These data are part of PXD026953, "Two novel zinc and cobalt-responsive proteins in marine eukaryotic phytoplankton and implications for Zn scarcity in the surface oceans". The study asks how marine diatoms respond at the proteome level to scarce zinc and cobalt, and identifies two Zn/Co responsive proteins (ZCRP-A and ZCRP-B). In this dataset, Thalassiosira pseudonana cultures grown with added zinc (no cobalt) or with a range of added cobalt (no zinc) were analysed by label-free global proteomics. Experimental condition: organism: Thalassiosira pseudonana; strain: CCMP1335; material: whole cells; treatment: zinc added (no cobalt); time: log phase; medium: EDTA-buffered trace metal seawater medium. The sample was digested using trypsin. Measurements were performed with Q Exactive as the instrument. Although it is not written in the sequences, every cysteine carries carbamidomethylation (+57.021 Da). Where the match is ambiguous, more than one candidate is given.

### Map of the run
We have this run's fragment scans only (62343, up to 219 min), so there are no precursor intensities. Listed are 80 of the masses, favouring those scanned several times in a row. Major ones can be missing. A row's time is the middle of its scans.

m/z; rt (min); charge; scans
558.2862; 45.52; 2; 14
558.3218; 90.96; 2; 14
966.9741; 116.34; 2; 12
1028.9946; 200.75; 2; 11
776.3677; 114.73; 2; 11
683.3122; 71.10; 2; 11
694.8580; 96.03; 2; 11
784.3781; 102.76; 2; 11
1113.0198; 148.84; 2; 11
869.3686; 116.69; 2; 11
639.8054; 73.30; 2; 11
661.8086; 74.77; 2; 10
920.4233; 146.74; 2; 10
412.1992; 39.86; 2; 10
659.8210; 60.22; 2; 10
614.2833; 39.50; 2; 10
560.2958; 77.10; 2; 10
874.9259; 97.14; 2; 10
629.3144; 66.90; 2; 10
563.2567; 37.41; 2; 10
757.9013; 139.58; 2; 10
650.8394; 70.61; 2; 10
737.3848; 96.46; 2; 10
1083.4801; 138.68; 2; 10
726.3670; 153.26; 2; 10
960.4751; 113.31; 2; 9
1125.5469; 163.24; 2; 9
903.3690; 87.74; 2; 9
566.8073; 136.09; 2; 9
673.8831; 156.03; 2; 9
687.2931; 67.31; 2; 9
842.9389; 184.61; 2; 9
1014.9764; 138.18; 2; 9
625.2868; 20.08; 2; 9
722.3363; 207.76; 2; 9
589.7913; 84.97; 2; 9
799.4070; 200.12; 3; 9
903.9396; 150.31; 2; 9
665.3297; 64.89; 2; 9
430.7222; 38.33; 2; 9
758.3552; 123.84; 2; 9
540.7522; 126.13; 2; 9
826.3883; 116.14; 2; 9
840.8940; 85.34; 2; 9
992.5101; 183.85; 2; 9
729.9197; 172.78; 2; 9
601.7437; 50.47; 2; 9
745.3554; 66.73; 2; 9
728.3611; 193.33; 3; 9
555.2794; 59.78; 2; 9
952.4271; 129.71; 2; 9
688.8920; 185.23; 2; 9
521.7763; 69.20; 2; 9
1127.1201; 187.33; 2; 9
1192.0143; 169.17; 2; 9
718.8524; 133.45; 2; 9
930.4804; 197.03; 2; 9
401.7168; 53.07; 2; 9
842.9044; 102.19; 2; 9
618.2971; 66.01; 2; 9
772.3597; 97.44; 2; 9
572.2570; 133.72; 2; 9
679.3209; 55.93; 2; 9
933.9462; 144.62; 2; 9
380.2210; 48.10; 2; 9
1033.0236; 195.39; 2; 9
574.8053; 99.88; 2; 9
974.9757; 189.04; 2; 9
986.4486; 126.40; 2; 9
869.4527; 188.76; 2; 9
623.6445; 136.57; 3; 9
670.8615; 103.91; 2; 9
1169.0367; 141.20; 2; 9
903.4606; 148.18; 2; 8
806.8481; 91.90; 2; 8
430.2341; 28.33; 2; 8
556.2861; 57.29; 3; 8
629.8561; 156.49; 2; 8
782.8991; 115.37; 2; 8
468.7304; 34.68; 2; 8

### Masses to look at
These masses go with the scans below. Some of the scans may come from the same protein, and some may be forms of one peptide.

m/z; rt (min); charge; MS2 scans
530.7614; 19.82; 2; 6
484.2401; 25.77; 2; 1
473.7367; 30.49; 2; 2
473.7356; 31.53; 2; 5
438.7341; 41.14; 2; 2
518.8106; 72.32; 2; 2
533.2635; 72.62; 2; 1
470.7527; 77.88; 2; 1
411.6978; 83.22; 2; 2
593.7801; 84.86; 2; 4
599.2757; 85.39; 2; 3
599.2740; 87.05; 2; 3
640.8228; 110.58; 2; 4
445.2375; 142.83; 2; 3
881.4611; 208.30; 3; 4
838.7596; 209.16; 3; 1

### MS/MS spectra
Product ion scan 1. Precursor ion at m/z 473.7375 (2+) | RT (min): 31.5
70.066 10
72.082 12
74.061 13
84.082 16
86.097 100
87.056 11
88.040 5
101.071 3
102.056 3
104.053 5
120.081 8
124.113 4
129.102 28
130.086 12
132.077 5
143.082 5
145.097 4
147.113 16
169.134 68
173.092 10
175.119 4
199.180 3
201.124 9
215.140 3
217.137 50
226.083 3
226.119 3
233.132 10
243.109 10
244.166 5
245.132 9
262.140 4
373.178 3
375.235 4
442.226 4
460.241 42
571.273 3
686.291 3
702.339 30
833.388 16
Call: LMNQPTDK (very high, 99%)
Source protein: Mitochondrial carrier protein (THAPSDRAFT_21069, B8BSF4, Thalassiosira pseudonana)
Peak assignments: 70.066 is imm P, 74.061 is imm T, 84.082 is imm K-NH3, 86.097 is imm L/I, 87.056 is imm N, 88.040 is imm D, 101.071 is imm Q, 104.053 is imm M, 129.102 is y1-H2O, 130.086 is y1-NH3, 147.113 is y1, 217.137 is a2, 226.119 is internal QP, 243.109 is internal NQ, 245.132 is b2, 262.140 is y2, 442.226 is y4-H2O, 460.241 is y4, 571.273 is y5-NH3, 702.339 is y6, 833.388 is y7

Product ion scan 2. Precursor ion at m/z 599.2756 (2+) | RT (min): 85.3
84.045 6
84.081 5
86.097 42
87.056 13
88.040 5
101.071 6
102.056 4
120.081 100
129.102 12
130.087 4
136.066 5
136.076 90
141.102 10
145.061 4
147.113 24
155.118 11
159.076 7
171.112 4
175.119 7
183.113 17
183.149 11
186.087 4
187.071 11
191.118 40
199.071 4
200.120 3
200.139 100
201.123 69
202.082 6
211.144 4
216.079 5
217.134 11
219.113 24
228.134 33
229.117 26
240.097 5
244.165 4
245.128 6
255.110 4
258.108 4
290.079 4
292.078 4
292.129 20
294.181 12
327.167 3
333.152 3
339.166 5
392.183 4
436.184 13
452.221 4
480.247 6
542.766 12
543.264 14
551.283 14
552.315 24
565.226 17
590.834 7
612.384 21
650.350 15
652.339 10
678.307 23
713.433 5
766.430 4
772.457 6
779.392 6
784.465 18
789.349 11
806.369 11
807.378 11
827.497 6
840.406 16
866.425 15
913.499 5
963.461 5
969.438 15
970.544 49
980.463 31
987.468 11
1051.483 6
Call: DLYQIECEK (very high, 99%)
Source protein: RL23a, ribosomal protein 23a 60S large ribosomal subunit (RL23a, B8C438, Thalassiosira pseudonana)
Peak assignments: 84.045 is imm E-H2O, 84.081 is imm K-NH3, 86.097 is imm L/I, 88.040 is a1, 101.071 is imm Q, 102.056 is imm E, 129.102 is y1-H2O, 130.087 is y1-NH3, 136.076 is imm Y, 147.113 is y1, 201.123 is a2, 229.117 is b2, 392.183 is b3, 436.184 is y3, 565.226 is y4, 678.307 is y5, 789.349 is y6-NH3, 806.369 is y6, 807.378 is y6 isotope, 969.438 is y7
Likely interfering peptide: FANSEVAGEFK, 2+, precursor 599.79. Ions: 219.113 is b2, 294.181 is y2, 333.152 is b3, 480.247 is y4, 551.283 is y5, 650.350 is y6, 779.392 is y7, 866.425 is y8, 980.463 is y9

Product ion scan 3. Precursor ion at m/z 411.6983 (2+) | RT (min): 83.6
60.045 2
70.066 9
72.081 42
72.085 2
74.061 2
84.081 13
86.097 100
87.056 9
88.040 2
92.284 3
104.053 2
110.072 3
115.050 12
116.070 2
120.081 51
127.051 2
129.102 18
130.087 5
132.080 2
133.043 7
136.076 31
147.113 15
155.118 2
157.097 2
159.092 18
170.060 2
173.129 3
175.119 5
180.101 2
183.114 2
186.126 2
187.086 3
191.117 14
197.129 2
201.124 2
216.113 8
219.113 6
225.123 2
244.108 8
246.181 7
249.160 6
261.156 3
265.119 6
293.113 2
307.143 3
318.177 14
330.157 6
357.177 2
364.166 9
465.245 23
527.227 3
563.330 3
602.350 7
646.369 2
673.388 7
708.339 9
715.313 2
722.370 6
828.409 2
Call: GGGWFGGGK (high, 85%)
Source protein: Uncharacterized protein (THAPSDRAFT_4888, B8C0K9, Thalassiosira pseudonana)
Peak assignments: 84.081 is imm K-NH3, 87.056 is a2, 115.050 is b2, 120.081 is imm F, 129.102 is y1-H2O, 130.087 is y1-NH3, 147.113 is y1, 159.092 is imm W, 186.126 is y2-H2O, 261.156 is y3, 318.177 is y4, 465.245 is y5, 708.339 is y7

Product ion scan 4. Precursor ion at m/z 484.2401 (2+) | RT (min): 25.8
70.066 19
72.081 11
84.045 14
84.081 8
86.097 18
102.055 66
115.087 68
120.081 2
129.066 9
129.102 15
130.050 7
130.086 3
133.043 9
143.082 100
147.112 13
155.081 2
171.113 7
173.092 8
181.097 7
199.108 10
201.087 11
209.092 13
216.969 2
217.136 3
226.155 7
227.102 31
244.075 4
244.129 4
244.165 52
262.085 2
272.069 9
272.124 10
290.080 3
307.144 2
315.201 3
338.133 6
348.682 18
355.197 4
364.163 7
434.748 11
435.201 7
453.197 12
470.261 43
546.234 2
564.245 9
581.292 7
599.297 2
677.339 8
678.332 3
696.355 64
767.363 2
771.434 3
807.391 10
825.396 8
Call: AAEPEPEPK (very high, 99%)
Source protein: Uncharacterized protein (THAPSDRAFT_4888, B8C0K9, Thalassiosira pseudonana)
Peak assignments: 70.066 is imm P, 84.045 is imm E-H2O, 84.081 is imm K-NH3, 102.055 is imm E, 115.087 is a2, 129.102 is y1-H2O, 130.086 is y1-NH3, 143.082 is b2, 147.112 is y1, 173.092 is internal AE-CO, 199.108 is internal EP-CO, 201.087 is internal AE, 209.092 is internal EP-H2O, 226.155 is y2-H2O, 227.102 is internal EP, 244.129 is a3, 244.165 is y2, 272.124 is b3, 348.682 is y6 2+, 355.197 is y3-H2O, 453.197 is internal EPEP, 470.261 is y4, 581.292 is y5-H2O, 599.297 is y5, 696.355 is y6, 807.391 is y7-H2O, 825.396 is y7

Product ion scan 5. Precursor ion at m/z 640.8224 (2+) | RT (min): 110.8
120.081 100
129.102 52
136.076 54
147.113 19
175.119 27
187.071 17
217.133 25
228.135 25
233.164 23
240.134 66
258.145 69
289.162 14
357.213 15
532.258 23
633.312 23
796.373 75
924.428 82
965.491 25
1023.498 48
Call: GSIVQYTGWNR (very high, 99%)
Source protein: Mitochondrial carrier protein (THAPSDRAFT_21069, B8BSF4, Thalassiosira pseudonana)
Peak assignments: 136.076 is imm Y, 175.119 is y1, 228.135 is internal VQ, 240.134 is b3-H2O, 258.145 is b3, 289.162 is y2, 357.213 is b4, 532.258 is y4, 633.312 is y5, 796.373 is y6, 924.428 is y7, 1023.498 is y8

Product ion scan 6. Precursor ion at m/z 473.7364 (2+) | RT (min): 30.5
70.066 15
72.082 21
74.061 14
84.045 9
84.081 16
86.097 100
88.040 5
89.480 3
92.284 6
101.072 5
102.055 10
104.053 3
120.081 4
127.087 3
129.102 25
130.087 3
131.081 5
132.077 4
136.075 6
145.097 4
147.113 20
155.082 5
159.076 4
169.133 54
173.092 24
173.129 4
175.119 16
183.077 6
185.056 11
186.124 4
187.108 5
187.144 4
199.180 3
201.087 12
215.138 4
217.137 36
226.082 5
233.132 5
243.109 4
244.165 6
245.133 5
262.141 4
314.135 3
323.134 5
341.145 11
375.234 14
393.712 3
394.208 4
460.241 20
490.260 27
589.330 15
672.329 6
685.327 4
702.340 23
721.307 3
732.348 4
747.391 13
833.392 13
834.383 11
The same precursor as scan 1. Recurring here: scan 1's b2, y1, y2, y4, y6 and y7.
Call: LMNQPTDK (very high, 99%)
Source protein: Mitochondrial carrier protein (THAPSDRAFT_21069, B8BSF4, Thalassiosira pseudonana)
Peak assignments: 70.066 is imm P, 74.061 is imm T, 84.045 is imm Q-NH3, 84.081 is imm K-NH3, 86.097 is imm L/I, 88.040 is imm D, 101.072 is imm Q, 104.053 is imm M, 129.102 is y1-H2O, 130.087 is y1-NH3, 147.113 is y1, 217.137 is a2, 245.133 is b2, 262.141 is y2, 314.135 is internal PTD, 460.241 is y4, 685.327 is b6, 702.340 is y6, 833.392 is y7

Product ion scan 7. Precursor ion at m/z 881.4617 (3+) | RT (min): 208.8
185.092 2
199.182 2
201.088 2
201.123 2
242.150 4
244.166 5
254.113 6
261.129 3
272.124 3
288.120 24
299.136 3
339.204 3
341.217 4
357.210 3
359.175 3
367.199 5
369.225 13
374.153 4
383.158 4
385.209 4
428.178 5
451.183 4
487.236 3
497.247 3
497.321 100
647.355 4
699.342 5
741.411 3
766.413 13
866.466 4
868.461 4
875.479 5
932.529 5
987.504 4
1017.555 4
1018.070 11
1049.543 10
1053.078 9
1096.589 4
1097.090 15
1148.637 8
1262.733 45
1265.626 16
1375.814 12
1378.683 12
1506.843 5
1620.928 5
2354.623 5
Call: SAEYSATAIQNMLPAILQAGDPPRK (high, 90%)
Source protein: Uncharacterized protein (THAPSDRAFT_21916, B8BYQ5, Thalassiosira pseudonana)
Peak assignments: 201.088 is internal AE, 242.150 is internal IQ, 288.120 is b3, 357.210 is internal ATAI, 359.175 is internal NML, 451.183 is b4, 487.236 is internal IQNM, 497.321 is y4, 866.466 is y16-NH3 2+, 868.461 is y8, 1017.555 is y19 2+, 1053.078 is y20 2+, 1096.589 is y21 2+, 1148.637 is y11-NH3, 1262.733 is y12, 1375.814 is y13, 1506.843 is y14

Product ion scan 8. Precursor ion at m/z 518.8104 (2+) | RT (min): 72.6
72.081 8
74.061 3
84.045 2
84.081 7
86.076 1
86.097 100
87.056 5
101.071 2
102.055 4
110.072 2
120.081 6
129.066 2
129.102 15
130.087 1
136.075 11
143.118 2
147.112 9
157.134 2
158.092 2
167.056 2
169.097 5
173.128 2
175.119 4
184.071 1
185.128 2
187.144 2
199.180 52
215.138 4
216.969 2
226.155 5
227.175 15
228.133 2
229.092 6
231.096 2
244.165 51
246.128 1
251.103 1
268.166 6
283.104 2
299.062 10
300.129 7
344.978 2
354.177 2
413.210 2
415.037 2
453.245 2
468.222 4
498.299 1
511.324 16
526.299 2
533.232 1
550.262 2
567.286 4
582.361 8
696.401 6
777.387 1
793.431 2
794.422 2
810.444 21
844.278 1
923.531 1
Call: LLNNAPAVPK (very high, 99%)
Source protein: Uncharacterized protein (THAPSDRAFT_21916, B8BYQ5, Thalassiosira pseudonana)
Peak assignments: 72.081 is imm V, 84.081 is imm K-NH3, 86.097 is imm L/I, 87.056 is imm N, 129.102 is y1-H2O, 130.087 is y1-NH3, 147.112 is y1, 169.097 is internal AP, 199.180 is a2, 226.155 is y2-H2O, 227.175 is b2, 228.133 is internal LN, 229.092 is internal NN, 244.165 is y2, 268.166 is internal PAV, 300.129 is internal NNA, 354.177 is internal NAPA, 511.324 is y5, 526.299 is b5, 582.361 is y6, 696.401 is y7, 810.444 is y8, 923.531 is y9

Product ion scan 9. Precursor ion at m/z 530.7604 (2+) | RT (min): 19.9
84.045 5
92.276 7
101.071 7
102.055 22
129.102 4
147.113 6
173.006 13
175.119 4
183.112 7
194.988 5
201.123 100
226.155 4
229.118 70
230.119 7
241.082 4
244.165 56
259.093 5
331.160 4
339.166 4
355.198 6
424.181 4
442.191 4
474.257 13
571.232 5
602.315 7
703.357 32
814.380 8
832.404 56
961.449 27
Call: VEETQTEPK (very high, 99%)
Source protein: Uncharacterized protein (THAPSDRAFT_21916, B8BYQ5, Thalassiosira pseudonana)
Peak assignments: 84.045 is imm E-H2O, 101.071 is imm Q, 102.055 is imm E, 129.102 is y1-H2O, 147.113 is y1, 201.123 is a2, 226.155 is y2-H2O, 229.118 is b2, 241.082 is internal EE-H2O, 244.165 is y2, 259.093 is internal EE, 331.160 is internal TQT, 355.198 is y3-H2O, 474.257 is y4, 602.315 is y5, 703.357 is y6, 832.404 is y7, 961.449 is y8

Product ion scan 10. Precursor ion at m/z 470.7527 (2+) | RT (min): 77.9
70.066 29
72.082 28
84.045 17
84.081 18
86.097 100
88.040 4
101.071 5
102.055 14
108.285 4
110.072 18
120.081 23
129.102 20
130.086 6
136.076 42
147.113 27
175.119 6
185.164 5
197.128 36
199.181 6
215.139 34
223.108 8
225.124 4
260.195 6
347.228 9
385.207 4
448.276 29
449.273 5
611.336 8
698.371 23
Call: ELSYTSIK (very high, 99%)
Source protein: Mitochondrial carrier protein (THAPSDRAFT_21069, B8BSF4, Thalassiosira pseudonana)
Peak assignments: 84.045 is imm E-H2O, 84.081 is imm K-NH3, 86.097 is imm L/I, 102.055 is a1, 129.102 is y1-H2O, 130.086 is y1-NH3, 136.076 is imm Y, 147.113 is y1, 215.139 is a2, 225.124 is b2-H2O, 260.195 is y2, 347.228 is y3, 448.276 is y4, 611.336 is y5, 698.371 is y6

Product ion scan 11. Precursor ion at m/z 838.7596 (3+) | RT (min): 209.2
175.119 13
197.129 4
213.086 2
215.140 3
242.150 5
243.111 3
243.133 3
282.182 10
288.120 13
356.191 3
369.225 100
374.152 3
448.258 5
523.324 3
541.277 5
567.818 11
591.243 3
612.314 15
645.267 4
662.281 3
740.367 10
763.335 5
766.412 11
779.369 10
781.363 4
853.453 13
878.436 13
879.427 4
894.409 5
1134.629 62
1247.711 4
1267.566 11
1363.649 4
Relative to scan 7, this peptide measures about 128.11 Da lighter. Shared peaks include scan 7's b3. Shifted by that mass: that scan's y8 to 740.367 (y7 here), y12 to 1134.629 (y11 here), y13 to 1247.711 (y12 here).
Call: SAEYSATAIQNMLPAILQAGDPPR (high, 90%)
Source protein: Uncharacterized protein (THAPSDRAFT_21916, B8BYQ5, Thalassiosira pseudonana)
Peak assignments: 175.119 is y1, 213.086 is internal DP, 242.150 is internal IQ, 243.111 is internal QN, 282.182 is internal LPA, 288.120 is b3, 356.191 is internal IQN, 369.225 is y3, 374.152 is internal QNM, 523.324 is internal PAILQ, 541.277 is y5, 567.818 is y11 2+, 591.243 is b6-H2O, 612.314 is y6, 740.367 is y7, 853.453 is y8, 1134.629 is y11, 1247.711 is y12, 1267.566 is b12

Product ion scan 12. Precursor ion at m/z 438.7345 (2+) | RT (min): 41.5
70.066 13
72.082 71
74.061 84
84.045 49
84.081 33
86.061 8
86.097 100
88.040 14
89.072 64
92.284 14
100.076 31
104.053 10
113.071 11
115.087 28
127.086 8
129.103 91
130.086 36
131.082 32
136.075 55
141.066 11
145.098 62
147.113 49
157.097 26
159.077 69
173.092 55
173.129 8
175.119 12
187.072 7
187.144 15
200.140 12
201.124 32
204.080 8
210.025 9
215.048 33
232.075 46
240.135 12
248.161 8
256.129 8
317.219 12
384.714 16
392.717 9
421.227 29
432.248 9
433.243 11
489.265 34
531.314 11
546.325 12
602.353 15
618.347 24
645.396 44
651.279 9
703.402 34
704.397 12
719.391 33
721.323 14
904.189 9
Call: ACVLNATK (very high, 98%)
Source protein: Mitochondrial carrier protein (THAPSDRAFT_21069, B8BSF4, Thalassiosira pseudonana)
Peak assignments: 72.082 is imm V, 74.061 is imm T, 84.081 is imm K-NH3, 86.097 is imm L/I, 129.103 is y1-H2O, 130.086 is y1-NH3, 147.113 is y1, 204.080 is a2, 232.075 is b2, 248.161 is y2, 433.243 is y4, 546.325 is y5, 645.396 is y6

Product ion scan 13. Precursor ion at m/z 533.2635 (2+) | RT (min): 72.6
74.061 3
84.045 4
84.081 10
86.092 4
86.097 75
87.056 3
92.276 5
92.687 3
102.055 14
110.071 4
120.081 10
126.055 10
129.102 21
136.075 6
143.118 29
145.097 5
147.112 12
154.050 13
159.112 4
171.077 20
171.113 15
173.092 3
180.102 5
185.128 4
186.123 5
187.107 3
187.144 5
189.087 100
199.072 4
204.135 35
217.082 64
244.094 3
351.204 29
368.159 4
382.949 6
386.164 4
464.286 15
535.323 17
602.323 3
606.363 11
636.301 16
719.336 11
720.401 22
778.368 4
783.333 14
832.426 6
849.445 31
Call: SEENAALFGK (very high, 99%)
Source protein: Uncharacterized protein (THAPSDRAFT_21916, B8BYQ5, Thalassiosira pseudonana)
Peak assignments: 84.045 is imm E-H2O, 84.081 is imm K-NH3, 86.097 is imm L/I, 87.056 is imm N, 102.055 is imm E, 120.081 is imm F, 129.102 is y1-H2O, 147.112 is y1, 185.128 is internal AL, 186.123 is y2-H2O, 187.107 is y2-NH3, 189.087 is a2, 199.072 is b2-H2O, 204.135 is y2, 217.082 is b2, 244.094 is internal EN, 351.204 is y3, 386.164 is internal ENAA, 464.286 is y4, 535.323 is y5, 606.363 is y6, 720.401 is y7, 832.426 is y8-NH3, 849.445 is y8

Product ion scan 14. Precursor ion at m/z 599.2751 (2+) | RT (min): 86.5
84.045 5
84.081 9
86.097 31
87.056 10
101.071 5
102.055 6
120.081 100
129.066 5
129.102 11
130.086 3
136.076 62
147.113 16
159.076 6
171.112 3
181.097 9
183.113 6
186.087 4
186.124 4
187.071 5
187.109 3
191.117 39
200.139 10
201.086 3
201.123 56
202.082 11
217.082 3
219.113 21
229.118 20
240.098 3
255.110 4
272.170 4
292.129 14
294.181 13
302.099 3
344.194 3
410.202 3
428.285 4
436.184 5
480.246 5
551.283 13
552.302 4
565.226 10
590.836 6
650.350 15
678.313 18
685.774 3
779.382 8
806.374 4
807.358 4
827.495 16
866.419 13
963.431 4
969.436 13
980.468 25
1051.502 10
Same precursor as scan 2. Shared peaks include scan 2's b2, y1, y3, y4, y5, y6 and y7.
Call: DLYQIECEK (very high, 99%)
Source protein: RL23a, ribosomal protein 23a 60S large ribosomal subunit (RL23a, B8C438, Thalassiosira pseudonana)
Peak assignments: 84.045 is imm E-H2O, 84.081 is imm K-NH3, 86.097 is imm L/I, 101.071 is imm Q, 102.055 is imm E, 129.102 is y1-H2O, 130.086 is y1-NH3, 136.076 is imm Y, 147.113 is y1, 201.123 is a2, 229.118 is b2, 436.184 is y3, 565.226 is y4, 678.313 is y5, 806.374 is y6, 969.436 is y7
Likely interfering peptide: FANSEVAGEFK, 2+, precursor 599.79. Ions: 219.113 is b2, 294.181 is y2, 480.246 is y4, 551.283 is y5, 650.350 is y6, 866.419 is y8, 980.468 is y9, 1051.502 is y10

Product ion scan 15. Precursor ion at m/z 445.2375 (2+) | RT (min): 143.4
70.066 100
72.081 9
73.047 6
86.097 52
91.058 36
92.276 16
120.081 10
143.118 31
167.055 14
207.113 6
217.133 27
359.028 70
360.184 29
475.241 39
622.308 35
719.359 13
Call: GLPFGWGR (high, 90%)
Source protein: Mitochondrial carrier protein (THAPSDRAFT_21069, B8BSF4, Thalassiosira pseudonana)
Peak assignments: 70.066 is imm P, 86.097 is imm L/I, 120.081 is imm F, 143.118 is a2, 360.184 is y6 2+, 475.241 is y4, 622.308 is y5, 719.359 is y6

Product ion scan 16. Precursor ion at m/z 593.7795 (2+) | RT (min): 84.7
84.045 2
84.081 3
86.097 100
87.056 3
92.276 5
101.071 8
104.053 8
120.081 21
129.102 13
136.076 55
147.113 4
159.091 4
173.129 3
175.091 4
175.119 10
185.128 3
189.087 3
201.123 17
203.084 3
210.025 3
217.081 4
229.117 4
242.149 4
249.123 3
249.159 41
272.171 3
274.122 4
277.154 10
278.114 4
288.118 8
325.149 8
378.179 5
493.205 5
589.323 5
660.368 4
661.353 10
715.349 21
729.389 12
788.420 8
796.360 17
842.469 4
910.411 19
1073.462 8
Call: IYNGFVDCAK (very high, 99%)
Source protein: Mitochondrial carrier protein (THAPSDRAFT_21069, B8BSF4, Thalassiosira pseudonana)
Peak assignments: 84.081 is imm K-NH3, 86.097 is imm L/I, 87.056 is imm N, 120.081 is imm F, 129.102 is y1-H2O, 136.076 is imm Y, 147.113 is y1, 201.123 is y2-NH3, 249.159 is a2, 277.154 is b2, 278.114 is internal YN, 378.179 is y3, 493.205 is y4, 796.360 is y7, 910.411 is y8, 1073.462 is y9

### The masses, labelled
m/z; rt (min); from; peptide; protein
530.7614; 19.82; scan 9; VEETQTEPK; Uncharacterized protein (B8BYQ5)
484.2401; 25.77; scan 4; AAEPEPEPK; Uncharacterized protein (B8C0K9)
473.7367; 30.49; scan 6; LMNQPTDK; Mitochondrial carrier protein (B8BSF4)
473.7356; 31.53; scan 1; LMNQPTDK; Mitochondrial carrier protein (B8BSF4)
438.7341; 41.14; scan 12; ACVLNATK; Mitochondrial carrier protein (B8BSF4)
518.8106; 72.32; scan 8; LLNNAPAVPK; Uncharacterized protein (B8BYQ5)
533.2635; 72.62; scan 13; SEENAALFGK; Uncharacterized protein (B8BYQ5)
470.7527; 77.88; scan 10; ELSYTSIK; Mitochondrial carrier protein (B8BSF4)
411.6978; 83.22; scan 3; GGGWFGGGK; Uncharacterized protein (B8C0K9)
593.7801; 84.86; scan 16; IYNGFVDCAK; Mitochondrial carrier protein (B8BSF4)
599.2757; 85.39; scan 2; DLYQIECEK; RL23a
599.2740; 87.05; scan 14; DLYQIECEK; RL23a
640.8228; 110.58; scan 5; GSIVQYTGWNR; Mitochondrial carrier protein (B8BSF4)
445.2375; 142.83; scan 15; GLPFGWGR; Mitochondrial carrier protein (B8BSF4)
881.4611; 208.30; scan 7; SAEYSATAIQNMLPAILQAGDPPRK; Uncharacterized protein (B8BYQ5)
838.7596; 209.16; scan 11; SAEYSATAIQNMLPAILQAGDPPR; Uncharacterized protein (B8BYQ5)

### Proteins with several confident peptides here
- Scans 1, 5, 6, 10, 12, 15 and 16: 6 peptides of Mitochondrial carrier protein (THAPSDRAFT_21069, B8BSF4, Thalassiosira pseudonana). These scans cover residues 63-78, 162-169, 178-188, 219-226 and 228-237 of its 282 residues.
- Scans 3 and 4: 2 peptides of Uncharacterized protein (THAPSDRAFT_4888, B8C0K9, Thalassiosira pseudonana). These scans cover residues 152-160 and 163-171 of its 172 residues.
- Scans 7, 8, 9, 11 and 13: 5 peptides of Uncharacterized protein (THAPSDRAFT_21916, B8BYQ5, Thalassiosira pseudonana). These scans cover residues 31-39, 207-216, 238-247 and 431-455 of its 556 residues.